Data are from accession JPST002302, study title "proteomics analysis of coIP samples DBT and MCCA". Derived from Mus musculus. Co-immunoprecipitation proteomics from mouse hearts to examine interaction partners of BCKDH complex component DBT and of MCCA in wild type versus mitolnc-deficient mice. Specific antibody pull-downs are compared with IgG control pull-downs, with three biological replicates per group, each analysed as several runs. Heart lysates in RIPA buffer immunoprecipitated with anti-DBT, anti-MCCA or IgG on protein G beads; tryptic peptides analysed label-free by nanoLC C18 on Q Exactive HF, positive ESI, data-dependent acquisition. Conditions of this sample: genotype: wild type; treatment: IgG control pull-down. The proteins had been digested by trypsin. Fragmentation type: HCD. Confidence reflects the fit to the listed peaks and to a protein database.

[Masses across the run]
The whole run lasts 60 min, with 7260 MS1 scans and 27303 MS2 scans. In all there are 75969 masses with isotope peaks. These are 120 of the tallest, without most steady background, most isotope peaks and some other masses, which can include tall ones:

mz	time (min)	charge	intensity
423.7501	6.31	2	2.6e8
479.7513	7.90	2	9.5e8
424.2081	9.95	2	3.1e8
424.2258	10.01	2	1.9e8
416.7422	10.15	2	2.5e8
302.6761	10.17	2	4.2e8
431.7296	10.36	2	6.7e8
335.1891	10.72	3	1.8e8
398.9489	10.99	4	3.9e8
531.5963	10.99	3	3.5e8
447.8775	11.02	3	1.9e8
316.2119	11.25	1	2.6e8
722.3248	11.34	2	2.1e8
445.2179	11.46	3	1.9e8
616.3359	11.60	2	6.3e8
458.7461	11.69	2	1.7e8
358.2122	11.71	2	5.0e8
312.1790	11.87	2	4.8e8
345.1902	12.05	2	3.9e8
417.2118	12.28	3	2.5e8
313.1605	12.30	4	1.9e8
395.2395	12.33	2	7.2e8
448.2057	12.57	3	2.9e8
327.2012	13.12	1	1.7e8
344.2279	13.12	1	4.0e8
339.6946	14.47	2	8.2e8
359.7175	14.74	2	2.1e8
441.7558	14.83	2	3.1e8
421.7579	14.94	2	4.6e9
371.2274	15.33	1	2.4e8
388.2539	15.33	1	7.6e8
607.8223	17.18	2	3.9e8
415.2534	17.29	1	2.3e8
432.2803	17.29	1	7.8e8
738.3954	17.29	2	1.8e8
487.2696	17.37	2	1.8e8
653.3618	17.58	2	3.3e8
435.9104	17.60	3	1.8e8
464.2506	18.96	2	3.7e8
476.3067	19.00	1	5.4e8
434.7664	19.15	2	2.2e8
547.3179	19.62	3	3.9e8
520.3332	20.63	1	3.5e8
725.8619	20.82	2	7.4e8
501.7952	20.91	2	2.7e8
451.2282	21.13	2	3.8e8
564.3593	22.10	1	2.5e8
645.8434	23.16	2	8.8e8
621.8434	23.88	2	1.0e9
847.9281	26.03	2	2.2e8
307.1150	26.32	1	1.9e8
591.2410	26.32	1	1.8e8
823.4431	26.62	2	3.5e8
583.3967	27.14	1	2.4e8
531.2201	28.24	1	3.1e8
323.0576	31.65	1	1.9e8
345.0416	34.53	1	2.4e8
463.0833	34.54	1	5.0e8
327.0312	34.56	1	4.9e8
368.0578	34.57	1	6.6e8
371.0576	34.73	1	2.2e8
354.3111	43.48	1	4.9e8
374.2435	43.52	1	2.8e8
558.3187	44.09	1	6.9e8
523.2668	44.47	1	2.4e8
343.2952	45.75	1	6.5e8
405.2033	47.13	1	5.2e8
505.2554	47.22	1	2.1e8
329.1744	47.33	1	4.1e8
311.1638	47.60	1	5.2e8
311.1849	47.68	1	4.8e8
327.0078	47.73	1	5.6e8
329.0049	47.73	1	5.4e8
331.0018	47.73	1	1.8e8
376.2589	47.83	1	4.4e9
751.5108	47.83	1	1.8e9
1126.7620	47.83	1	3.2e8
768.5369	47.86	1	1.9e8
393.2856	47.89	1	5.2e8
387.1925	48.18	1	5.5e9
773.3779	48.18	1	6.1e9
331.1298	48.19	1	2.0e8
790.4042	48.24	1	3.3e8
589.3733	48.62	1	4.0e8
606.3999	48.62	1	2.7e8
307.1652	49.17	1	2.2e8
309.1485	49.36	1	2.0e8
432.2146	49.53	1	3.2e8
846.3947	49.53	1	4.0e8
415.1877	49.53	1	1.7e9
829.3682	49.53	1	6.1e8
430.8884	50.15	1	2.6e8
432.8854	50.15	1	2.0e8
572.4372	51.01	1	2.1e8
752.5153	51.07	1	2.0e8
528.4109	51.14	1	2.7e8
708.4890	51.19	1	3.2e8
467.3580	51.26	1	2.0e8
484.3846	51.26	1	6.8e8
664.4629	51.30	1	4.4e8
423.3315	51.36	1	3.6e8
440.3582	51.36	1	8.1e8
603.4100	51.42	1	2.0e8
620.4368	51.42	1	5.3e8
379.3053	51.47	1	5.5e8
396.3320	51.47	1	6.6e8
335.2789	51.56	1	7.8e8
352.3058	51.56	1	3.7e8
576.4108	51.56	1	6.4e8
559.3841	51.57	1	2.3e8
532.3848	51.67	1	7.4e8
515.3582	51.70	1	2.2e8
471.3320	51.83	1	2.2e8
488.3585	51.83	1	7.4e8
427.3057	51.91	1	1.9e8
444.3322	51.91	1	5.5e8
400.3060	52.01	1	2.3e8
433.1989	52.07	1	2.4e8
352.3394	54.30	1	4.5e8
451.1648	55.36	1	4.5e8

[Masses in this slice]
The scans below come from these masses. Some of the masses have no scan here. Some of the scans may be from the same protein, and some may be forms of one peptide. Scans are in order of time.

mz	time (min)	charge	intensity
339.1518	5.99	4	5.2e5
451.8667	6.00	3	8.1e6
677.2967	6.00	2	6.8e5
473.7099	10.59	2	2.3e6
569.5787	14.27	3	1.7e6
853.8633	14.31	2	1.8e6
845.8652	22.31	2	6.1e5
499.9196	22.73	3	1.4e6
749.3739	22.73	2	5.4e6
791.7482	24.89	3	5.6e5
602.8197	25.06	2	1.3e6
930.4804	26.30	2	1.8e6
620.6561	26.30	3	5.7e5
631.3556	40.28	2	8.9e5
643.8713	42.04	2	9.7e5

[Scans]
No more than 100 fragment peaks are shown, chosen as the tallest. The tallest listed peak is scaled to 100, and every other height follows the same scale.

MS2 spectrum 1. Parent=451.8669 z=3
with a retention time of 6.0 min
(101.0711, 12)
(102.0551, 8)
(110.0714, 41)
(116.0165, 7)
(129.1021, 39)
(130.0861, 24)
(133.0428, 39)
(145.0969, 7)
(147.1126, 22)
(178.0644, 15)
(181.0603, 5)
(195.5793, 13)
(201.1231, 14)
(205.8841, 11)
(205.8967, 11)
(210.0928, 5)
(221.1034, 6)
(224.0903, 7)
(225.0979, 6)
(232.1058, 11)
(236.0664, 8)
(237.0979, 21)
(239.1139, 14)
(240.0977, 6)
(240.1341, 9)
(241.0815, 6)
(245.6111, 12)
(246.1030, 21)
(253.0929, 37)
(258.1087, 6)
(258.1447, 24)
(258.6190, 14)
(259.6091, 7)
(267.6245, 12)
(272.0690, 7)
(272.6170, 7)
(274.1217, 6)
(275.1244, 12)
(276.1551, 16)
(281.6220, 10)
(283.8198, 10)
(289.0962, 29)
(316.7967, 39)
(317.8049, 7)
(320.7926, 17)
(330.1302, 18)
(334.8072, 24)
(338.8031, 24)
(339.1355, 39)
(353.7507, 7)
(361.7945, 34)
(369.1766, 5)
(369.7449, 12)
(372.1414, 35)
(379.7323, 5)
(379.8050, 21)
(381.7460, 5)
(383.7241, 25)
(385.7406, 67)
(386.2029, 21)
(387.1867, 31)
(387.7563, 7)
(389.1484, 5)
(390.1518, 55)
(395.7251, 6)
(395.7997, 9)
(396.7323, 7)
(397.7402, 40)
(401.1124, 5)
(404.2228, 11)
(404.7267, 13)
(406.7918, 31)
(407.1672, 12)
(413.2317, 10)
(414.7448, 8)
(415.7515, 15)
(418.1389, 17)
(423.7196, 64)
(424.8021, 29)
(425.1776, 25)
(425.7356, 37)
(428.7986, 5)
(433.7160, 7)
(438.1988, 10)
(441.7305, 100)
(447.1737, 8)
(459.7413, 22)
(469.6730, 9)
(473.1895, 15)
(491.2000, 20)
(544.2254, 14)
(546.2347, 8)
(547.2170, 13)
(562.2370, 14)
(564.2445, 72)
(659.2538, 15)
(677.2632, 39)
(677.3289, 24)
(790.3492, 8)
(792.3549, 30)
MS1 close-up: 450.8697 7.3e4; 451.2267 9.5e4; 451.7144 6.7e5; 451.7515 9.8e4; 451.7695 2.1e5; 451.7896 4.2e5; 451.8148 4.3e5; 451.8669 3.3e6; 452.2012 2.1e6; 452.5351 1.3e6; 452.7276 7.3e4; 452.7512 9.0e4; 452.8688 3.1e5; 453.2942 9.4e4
Peak annotations:
147.1126 y1
276.1551 y2
564.2445 y4
677.3289 y5
792.3549 y6
253.0929 b2
390.1518 b3
195.5793 b3(2+)
491.2000 b4
246.1030 b4(2+)
562.2370 b5
281.6220 b5(2+)
677.2632 b6
339.1355 b6(2+)
790.3492 b7
129.1021 y1-H2O
130.0861 y1-NH3
258.1447 y2-H2O
386.2029 y3-H2O
387.1867 y3-NH3
546.2347 y4-H2O
547.2170 y4-NH3
372.1414 b3-H2O
473.1895 b4-H2O
237.0979 b4-H2O(2+)
544.2254 b5-H2O
272.6170 b5-H2O(2+)
659.2538 b6-H2O
330.1302 b6-H2O(2+)
225.0979 a2
389.1484 internal DLC[Carbamidomethyl]
418.1389 internal C[Carbamidomethyl]QE
425.1776 internal HTAD
101.0711 immonium Q
102.0551 immonium E
110.0714 immonium H
133.0428 immonium C(cam)
Peptide matches: {"DHHTADLC[Carbamidomethyl]QEK": 0.99}

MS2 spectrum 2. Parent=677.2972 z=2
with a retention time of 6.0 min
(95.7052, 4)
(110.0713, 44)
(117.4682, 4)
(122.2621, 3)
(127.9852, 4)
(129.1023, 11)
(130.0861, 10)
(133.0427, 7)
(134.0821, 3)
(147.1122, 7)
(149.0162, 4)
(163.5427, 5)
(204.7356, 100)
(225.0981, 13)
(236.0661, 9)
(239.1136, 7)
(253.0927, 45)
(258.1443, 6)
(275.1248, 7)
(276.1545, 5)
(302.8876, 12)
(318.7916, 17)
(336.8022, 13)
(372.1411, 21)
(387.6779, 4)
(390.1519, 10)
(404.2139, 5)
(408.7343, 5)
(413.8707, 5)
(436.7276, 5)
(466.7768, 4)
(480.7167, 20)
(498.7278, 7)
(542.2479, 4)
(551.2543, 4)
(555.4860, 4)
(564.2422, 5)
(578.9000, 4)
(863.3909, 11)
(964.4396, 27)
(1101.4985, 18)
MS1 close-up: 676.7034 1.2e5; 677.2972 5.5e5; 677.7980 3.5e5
Same neutral mass as scan 1, at another charge and at about the same time. The peaks in common include that scan's b2, b3, y1, y2 and y4.
Peak annotations:
147.1122 y1
276.1545 y2
404.2139 y3
564.2422 y4
863.3909 y7
964.4396 y8
1101.4985 y9
551.2543 y9(2+)
253.0927 b2
390.1519 b3
129.1023 y1-H2O
130.0861 y1-NH3
258.1443 y2-H2O
387.6779 y6-H2O(2+)
542.2479 y9-H2O(2+)
372.1411 b3-H2O
225.0981 a2
239.1136 internal HT
275.1248 internal HH
110.0713 immonium H
133.0427 immonium C(cam)
Peptide matches: {"DHHTADLC[Carbamidomethyl]QEK": 0.99}

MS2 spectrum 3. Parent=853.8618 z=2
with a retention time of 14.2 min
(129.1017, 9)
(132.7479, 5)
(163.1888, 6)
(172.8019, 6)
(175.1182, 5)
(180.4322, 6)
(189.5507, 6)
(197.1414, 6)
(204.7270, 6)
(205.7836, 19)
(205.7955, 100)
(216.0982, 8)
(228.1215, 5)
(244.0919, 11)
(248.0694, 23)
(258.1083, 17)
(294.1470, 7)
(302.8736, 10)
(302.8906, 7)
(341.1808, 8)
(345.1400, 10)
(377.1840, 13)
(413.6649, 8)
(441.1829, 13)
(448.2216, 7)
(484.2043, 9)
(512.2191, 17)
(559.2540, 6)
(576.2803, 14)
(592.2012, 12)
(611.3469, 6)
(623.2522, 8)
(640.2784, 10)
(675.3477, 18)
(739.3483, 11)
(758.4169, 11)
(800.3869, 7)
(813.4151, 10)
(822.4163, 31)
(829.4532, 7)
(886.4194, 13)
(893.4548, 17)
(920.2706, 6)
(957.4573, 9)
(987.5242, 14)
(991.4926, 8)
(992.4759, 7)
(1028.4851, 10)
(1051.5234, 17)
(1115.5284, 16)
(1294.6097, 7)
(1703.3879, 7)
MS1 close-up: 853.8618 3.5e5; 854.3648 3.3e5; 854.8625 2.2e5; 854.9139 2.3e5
Peak annotations:
294.1470 y2
441.1829 y3
512.2191 y4
640.2784 y5
739.3483 y6
886.4194 y7
957.4573 y8
1028.4851 y9
1115.5284 y10
248.0694 b2
592.2012 b5
129.1017 y1-H2O
377.1840 y3-CH4SO
448.2216 y4-CH4SO
576.2803 y5-CH4SO
623.2522 y5-NH3
675.3477 y6-CH4SO
822.4163 y7-CH4SO
893.4548 y8-CH4SO
1051.5234 y10-CH4SO
1294.6097 y12-CH4SO
345.1400 internal TNE
Peptide matches: {"SC[Carbamidomethyl]TNESAAFVQAM[Oxidation]M[Oxidation]K": 0.99}

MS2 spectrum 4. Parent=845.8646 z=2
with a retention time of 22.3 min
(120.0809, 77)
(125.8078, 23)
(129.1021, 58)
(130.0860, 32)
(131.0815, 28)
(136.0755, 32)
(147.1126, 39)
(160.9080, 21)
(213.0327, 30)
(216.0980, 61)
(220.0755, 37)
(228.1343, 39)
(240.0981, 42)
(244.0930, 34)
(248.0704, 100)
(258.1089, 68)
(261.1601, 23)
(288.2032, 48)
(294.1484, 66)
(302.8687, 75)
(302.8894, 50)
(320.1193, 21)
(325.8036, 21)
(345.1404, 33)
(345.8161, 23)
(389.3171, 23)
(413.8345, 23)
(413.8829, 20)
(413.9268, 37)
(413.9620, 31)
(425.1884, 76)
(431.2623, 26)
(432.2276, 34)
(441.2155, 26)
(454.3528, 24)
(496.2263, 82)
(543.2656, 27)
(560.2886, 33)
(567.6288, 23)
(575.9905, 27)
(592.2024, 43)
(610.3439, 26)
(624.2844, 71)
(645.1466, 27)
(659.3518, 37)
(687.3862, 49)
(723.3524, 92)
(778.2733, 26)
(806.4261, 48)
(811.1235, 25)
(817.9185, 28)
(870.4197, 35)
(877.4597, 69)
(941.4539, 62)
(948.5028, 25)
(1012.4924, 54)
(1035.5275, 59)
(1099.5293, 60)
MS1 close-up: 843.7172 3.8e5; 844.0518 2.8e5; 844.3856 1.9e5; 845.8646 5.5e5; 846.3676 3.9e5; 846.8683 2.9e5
Against scan 3, this peptide measures about 15.99 Da lighter. The peaks in common include scan 3's b2, b5 and y2. Shifted by that mass: scan 3's y3 to 425.1884, y4 to 496.2263, y5 to 624.2844, y6 to 723.3524, y7 to 870.4197.
Peak annotations:
147.1126 y1
294.1484 y2
425.1884 y3
496.2263 y4
624.2844 y5
723.3524 y6
870.4197 y7
941.4539 y8
1012.4924 y9
1099.5293 y10
248.0704 b2
592.2024 b5
129.1021 y1-H2O
130.0860 y1-NH3
432.2276 y4-CH4SO
560.2886 y5-CH4SO
659.3518 y6-CH4SO
806.4261 y7-CH4SO
877.4597 y8-CH4SO
948.5028 y9-CH4SO
1035.5275 y10-CH4SO
220.0755 a2
345.1404 internal TNE
120.0809 immonium F
Peptide matches: {"SC[Carbamidomethyl]TNESAAFVQAMM[Oxidation]K": 0.90, "SC[Carbamidomethyl]TNESAAFVQAM[Oxidation]MK": 0.05}
The site of the modification is ambiguous.

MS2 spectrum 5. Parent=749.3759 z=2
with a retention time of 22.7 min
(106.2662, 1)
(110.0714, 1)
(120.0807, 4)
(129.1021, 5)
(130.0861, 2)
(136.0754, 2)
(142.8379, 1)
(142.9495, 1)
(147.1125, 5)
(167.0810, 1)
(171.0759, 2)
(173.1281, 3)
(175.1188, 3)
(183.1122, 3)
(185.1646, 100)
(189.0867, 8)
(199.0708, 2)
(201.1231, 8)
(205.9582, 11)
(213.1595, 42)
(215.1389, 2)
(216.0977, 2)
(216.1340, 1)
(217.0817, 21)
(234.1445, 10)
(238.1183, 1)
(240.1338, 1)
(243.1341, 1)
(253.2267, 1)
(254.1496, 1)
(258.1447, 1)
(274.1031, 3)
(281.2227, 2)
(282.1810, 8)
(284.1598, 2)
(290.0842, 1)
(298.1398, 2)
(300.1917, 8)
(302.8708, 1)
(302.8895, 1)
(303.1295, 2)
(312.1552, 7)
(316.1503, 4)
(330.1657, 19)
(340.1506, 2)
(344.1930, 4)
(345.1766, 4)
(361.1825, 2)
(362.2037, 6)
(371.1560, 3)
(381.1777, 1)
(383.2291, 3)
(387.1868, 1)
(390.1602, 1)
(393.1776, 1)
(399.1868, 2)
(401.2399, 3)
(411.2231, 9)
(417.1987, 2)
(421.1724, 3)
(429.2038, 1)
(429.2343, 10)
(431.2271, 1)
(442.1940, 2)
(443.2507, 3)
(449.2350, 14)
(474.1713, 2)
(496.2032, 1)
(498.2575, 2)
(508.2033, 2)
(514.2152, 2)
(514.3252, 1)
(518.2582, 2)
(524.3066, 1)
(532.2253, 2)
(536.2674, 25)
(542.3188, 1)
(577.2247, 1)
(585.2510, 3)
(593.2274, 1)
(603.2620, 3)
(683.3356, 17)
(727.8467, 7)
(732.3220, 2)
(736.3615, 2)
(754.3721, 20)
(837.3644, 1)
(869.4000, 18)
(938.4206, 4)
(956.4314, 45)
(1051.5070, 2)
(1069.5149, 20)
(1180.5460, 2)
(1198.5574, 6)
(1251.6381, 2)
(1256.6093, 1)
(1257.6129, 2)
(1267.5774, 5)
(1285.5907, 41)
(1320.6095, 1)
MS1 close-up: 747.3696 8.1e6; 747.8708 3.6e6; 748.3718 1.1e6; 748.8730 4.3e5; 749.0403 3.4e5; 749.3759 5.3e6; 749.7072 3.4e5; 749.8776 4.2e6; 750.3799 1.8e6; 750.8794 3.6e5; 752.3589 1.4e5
Peak annotations:
147.1125 y1
234.1445 y2
362.2037 y3
449.2350 y4
536.2674 y5
683.3356 y6
754.3721 y7
869.4000 y8
956.4314 y9
1069.5149 y10
1198.5574 y11
1285.5907 y12
213.1595 b2
300.1917 b3
429.2343 b4
542.3188 b5
129.1021 y1-H2O
130.0861 y1-NH3
216.1340 y2-H2O
344.1930 y3-H2O
345.1766 y3-NH3
431.2271 y4-H2O
518.2582 y5-H2O
736.3615 y7-H2O
938.4206 y9-H2O
1051.5070 y10-H2O
1180.5460 y11-H2O
1267.5774 y12-H2O
282.1810 b3-H2O
411.2231 b4-H2O
524.3066 b5-H2O
185.1646 a2
401.2399 a4
514.3252 a5
173.1281 internal IS-CO
183.1122 internal IS-H2O
189.0867 internal SE-CO
199.0708 internal SE-H2O
201.1231 internal IS
215.1389 internal EL-CO
216.0977 internal SQ
217.0817 internal SE
243.1341 internal EL
274.1031 internal SDA
298.1398 internal LSD-H2O
303.1295 internal SSQ
312.1552 internal ISE-H2O
316.1503 internal LSD
330.1657 internal ISE
387.1868 internal LSDA
390.1602 internal SSQS
393.1776 internal AFSS
417.1987 internal SELS
421.1724 internal SDAF
443.2507 internal ISEL
120.0807 immonium F
Peptide matches: {"VISELSDAFSSQSK": 0.99}

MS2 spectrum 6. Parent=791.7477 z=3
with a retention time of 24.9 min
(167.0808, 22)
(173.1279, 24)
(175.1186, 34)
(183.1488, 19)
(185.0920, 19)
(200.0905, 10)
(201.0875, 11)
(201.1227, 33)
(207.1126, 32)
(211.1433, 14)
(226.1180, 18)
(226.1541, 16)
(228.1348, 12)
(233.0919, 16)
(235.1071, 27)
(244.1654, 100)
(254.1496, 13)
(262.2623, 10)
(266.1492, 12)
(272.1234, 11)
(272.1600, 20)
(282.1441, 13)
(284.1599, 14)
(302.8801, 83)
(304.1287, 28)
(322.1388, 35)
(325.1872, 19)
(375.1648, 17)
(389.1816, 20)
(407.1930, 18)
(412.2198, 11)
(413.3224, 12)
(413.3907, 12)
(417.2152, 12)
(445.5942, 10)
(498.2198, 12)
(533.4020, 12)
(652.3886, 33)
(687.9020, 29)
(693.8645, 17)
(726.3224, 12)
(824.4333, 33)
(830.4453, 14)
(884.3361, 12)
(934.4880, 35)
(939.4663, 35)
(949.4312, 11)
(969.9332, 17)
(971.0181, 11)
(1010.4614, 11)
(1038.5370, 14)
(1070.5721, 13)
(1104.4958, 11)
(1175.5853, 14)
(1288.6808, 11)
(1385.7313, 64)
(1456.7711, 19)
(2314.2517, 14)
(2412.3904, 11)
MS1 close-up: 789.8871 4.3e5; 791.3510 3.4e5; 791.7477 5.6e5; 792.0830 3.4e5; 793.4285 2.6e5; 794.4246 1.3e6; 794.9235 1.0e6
Peak annotations:
175.1186 y1
652.3886 y6
824.4333 y8
939.4663 y9
1038.5370 y10
1175.5853 y11
1288.6808 y12
1385.7313 y13
1456.7711 y14
934.4880 y18(2+)
235.1071 b2
322.1388 b3
304.1287 b3-H2O
417.2152 b4-H2O
207.1126 a2
228.1348 internal GGI
254.1496 internal SLA-H2O
266.1492 internal PSV-H2O
272.1234 internal VN[Deamidated]G
272.1600 internal SLA
284.1599 internal PSV
412.2198 internal PSVQ
Peptide matches: {"AYSLAPSVQAPLHVN[Deamidated]GDGGIHIR": 0.99}

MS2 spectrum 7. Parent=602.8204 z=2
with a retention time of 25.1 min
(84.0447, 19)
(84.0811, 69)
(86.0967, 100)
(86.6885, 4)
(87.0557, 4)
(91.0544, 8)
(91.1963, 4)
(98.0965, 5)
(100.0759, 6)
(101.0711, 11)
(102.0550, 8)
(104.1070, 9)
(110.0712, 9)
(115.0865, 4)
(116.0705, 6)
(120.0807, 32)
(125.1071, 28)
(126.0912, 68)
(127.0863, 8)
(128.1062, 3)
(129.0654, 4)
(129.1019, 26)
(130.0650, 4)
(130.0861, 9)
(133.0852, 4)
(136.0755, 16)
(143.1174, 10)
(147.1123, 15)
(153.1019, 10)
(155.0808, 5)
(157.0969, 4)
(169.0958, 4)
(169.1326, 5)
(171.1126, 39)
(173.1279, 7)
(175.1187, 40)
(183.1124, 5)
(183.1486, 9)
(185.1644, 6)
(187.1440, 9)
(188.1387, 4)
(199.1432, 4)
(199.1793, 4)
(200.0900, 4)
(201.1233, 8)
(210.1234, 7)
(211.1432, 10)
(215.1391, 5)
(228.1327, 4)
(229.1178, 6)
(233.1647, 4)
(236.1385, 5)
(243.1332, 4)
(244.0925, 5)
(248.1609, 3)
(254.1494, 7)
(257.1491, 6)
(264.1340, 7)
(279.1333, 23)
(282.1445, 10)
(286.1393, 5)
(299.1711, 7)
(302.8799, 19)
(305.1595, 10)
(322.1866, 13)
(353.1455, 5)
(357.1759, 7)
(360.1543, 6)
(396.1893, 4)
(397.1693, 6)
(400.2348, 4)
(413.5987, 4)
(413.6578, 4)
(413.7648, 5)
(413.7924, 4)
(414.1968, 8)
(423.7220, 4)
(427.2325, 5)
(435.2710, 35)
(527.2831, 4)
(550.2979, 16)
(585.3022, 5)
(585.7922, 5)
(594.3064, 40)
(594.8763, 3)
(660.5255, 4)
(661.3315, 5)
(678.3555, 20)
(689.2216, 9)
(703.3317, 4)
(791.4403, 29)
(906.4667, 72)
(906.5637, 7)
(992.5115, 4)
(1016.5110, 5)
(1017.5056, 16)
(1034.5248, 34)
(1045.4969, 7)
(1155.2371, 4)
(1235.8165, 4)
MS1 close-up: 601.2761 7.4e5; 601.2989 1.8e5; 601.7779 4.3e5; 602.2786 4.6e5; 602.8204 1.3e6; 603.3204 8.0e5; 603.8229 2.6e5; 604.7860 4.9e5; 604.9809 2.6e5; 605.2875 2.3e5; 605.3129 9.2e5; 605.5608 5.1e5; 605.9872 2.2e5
Peak annotations:
175.1187 y1
322.1866 y2
435.2710 y3
550.2979 y4
678.3555 y5
791.4403 y6
906.4667 y7
1034.5248 y8
171.1126 b1
299.1711 b2
414.1968 b3
527.2831 b4
305.1595 y2-NH3
661.3315 y5-NH3
1016.5110 y8-H2O
1017.5056 y8-NH3
282.1445 b2-NH3
396.1893 b3-H2O
397.1693 b3-NH3
143.1174 a1
594.3064 precursor-NH3(2+)
201.1233 internal DL-CO
229.1178 internal DL
244.0925 internal QD
357.1759 internal QDL
84.0447 immonium Q-NH3
84.0811 immonium K-NH3
86.0967 immonium L/I
101.0711 immonium Q
120.0807 immonium F
Peptide matches: {"[Acetyl]-KQDLQDLFR": 0.90}

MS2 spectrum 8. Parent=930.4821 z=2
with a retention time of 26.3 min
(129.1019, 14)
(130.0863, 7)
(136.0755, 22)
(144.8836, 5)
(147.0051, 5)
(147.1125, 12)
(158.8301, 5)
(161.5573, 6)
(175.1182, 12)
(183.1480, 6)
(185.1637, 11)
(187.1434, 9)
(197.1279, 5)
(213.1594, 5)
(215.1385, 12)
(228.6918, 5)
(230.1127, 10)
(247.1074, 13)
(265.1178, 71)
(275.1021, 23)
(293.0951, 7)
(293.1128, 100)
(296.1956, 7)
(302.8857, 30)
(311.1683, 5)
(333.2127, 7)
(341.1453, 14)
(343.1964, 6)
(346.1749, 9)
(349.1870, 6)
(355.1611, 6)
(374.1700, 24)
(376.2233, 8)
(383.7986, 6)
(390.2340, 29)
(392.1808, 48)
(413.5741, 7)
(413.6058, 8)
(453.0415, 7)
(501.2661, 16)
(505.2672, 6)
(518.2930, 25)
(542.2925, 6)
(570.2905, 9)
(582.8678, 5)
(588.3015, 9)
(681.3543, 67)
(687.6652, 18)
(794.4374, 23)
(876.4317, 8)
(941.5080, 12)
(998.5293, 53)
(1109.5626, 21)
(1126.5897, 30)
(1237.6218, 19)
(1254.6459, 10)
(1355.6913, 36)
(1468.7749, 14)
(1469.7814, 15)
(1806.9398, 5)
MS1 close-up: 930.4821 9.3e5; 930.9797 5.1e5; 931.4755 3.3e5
Peak annotations:
147.1125 y1
333.2127 y3
390.2340 y4
518.2930 y5
681.3543 y6
794.4374 y7
941.5080 y8
998.5293 y9
1126.5897 y10
1254.6459 y11
1355.6913 y12
1468.7749 y13
293.1128 b2
392.1808 b3
505.2672 b4
129.1019 y1-H2O
130.0863 y1-NH3
501.2661 y5-NH3
1109.5626 y10-NH3
1237.6218 y11-NH3
275.1021 b2-H2O
374.1700 b3-H2O
588.3015 b5-H2O
265.1178 a2
185.1637 internal VL-CO
187.1434 internal LT-CO
197.1279 internal LT-H2O
213.1594 internal VL
215.1385 internal LT
230.1127 internal TQ
343.1964 internal LTQ
376.2233 internal YVL
136.0755 immonium Y
1469.7814 y13 iso1
Peptide matches: {"EYVLTQQGFIYQGSVK": 0.99}

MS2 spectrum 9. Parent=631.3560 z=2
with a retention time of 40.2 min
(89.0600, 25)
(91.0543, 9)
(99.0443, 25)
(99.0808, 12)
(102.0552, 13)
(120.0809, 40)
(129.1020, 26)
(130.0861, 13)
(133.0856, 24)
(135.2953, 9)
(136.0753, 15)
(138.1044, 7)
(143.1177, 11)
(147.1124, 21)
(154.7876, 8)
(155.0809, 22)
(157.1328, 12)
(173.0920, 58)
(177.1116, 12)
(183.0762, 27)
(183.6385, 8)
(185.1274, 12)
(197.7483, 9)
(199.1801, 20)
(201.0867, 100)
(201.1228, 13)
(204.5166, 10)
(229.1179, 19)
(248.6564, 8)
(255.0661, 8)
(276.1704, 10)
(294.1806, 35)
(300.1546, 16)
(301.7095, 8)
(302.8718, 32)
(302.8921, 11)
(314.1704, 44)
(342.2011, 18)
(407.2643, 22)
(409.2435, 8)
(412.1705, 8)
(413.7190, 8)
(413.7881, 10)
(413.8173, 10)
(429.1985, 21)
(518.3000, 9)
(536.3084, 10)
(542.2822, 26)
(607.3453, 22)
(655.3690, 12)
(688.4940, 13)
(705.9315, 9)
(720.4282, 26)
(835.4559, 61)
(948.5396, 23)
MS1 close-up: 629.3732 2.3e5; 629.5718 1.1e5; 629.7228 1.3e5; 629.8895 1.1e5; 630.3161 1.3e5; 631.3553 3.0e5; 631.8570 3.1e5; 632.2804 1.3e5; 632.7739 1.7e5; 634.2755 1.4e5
Peak annotations:
147.1124 y1
294.1806 y2
407.2643 y3
536.3084 y4
607.3453 y5
720.4282 y6
835.4559 y7
948.5396 y8
201.0867 b2
314.1704 b3
542.2822 b5
655.3690 b6
129.1020 y1-H2O
130.0861 y1-NH3
276.1704 y2-H2O
518.3000 y4-H2O
183.0762 b2-H2O
409.2435 b4-H2O
102.0552 a1
173.0920 a2
157.1328 internal AL-CO
185.1274 internal AL
201.1228 internal LD-CO
229.1179 internal LD
300.1546 internal DIA
342.2011 internal LLD
429.1985 internal DIAE
120.0809 immonium F
Peptide matches: {"Q[Deamidated]ALLDIAELFK": 0.99}

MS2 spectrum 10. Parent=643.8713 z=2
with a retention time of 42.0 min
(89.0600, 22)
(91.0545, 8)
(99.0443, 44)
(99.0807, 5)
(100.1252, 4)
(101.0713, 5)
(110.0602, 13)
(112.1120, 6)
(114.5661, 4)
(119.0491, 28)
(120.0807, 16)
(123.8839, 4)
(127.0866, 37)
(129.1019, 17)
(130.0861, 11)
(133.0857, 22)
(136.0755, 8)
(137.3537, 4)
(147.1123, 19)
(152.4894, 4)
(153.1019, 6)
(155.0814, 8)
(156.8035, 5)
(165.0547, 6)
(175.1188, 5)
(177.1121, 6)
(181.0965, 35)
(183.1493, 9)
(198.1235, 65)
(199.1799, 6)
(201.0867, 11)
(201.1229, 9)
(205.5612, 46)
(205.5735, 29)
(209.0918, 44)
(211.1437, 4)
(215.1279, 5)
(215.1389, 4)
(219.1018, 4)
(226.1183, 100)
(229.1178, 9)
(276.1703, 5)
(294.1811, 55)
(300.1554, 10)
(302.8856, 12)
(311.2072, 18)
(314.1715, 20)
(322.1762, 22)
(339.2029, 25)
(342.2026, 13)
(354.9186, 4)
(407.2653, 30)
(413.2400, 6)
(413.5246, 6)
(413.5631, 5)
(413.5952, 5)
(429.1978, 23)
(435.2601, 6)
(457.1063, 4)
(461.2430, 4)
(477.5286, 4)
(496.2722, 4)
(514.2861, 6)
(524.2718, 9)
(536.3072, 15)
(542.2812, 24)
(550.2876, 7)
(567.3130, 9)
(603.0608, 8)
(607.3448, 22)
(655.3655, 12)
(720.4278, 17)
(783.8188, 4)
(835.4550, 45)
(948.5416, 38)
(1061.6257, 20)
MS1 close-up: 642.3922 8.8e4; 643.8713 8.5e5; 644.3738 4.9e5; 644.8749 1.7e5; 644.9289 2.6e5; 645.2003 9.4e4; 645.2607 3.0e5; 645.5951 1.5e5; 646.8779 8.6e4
Relative to scan 9, the neutral mass is about 25.03 Da heavier. Shared peaks include scan 9's y1, y2, y3, y4, y5, y6, y7 and y8. Moved by the same mass: scan 9's b2 to 226.1183, b3 to 339.2029, b5 to 567.3130.
Peak annotations:
147.1123 y1
294.1811 y2
407.2653 y3
536.3072 y4
607.3448 y5
720.4278 y6
835.4550 y7
948.5416 y8
1061.6257 y9
155.0814 b1
226.1183 b2
339.2029 b3
567.3130 b5
129.1019 y1-H2O
130.0861 y1-NH3
276.1703 y2-H2O
209.0918 b2-NH3
322.1762 b3-NH3
435.2601 b4-NH3
550.2876 b5-NH3
127.0866 a1
198.1235 a2
311.2072 a3
201.0867 internal AE
201.1229 internal LD-CO
229.1178 internal LD
300.1554 internal DIA
314.1715 internal IAE
342.2026 internal LLD
413.2400 internal ALLD
429.1978 internal DIAE
101.0713 immonium Q
120.0807 immonium F
Peptide matches: {"[Delta:H(2)C(2)]-QALLDIAELFK": 0.80, "something unlisted": 0.20}

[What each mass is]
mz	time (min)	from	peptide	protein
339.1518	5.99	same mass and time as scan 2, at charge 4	DHHTADLC[Carbamidomethyl]QEK	Tgm2
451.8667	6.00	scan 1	DHHTADLC[Carbamidomethyl]QEK	Tgm2
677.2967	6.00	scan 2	DHHTADLC[Carbamidomethyl]QEK	Tgm2
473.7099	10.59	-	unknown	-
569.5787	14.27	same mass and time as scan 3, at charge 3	SC[Carbamidomethyl]TNESAAFVQAM[Oxidation]M[Oxidation]K	Cpt1b
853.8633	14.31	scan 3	SC[Carbamidomethyl]TNESAAFVQAM[Oxidation]M[Oxidation]K	Cpt1b
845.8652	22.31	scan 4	SC[Carbamidomethyl]TNESAAFVQAMM[Oxidation]K (site uncertain)	Cpt1b
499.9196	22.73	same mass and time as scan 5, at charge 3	VISELSDAFSSQSK	Sorbs1
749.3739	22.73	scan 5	VISELSDAFSSQSK	Sorbs1
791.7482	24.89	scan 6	AYSLAPSVQAPLHVN[Deamidated]GDGGIHIR	Sorbs1
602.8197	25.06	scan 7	[Acetyl]-KQDLQDLFR	Cpt1b
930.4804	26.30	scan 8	EYVLTQQGFIYQGSVK	Tgm2
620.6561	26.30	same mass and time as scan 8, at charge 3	EYVLTQQGFIYQGSVK	Tgm2
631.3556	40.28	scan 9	Q[Deamidated]ALLDIAELFK	Cpt1b
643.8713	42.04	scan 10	[Delta:H(2)C(2)]-QALLDIAELFK (uncertain)	Cpt1b, if the peptide is right

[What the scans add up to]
- Scans 1, 2 and 8: 2 peptides of Protein-glutamine gamma-glutamyltransferase 2 (Tgm2, P21981). These scans cover residues 20-30 and 158-173 of its 686 residues.
- Scans 3, 4, 7 and 9: 3 peptides of Carnitine O-palmitoyltransferase 1, muscle isoform (Cpt1b, Q924X2). These scans cover residues 607-621, 626-634 and 756-766 of its 772 residues. Scan 10 may belong here too.
- Scans 5 and 6: 2 peptides of Sorbin and SH3 domain containing 1 (Sorbs1, A0A668KL65). These scans cover residues 737-759 and 774-787 of its 1005 residues.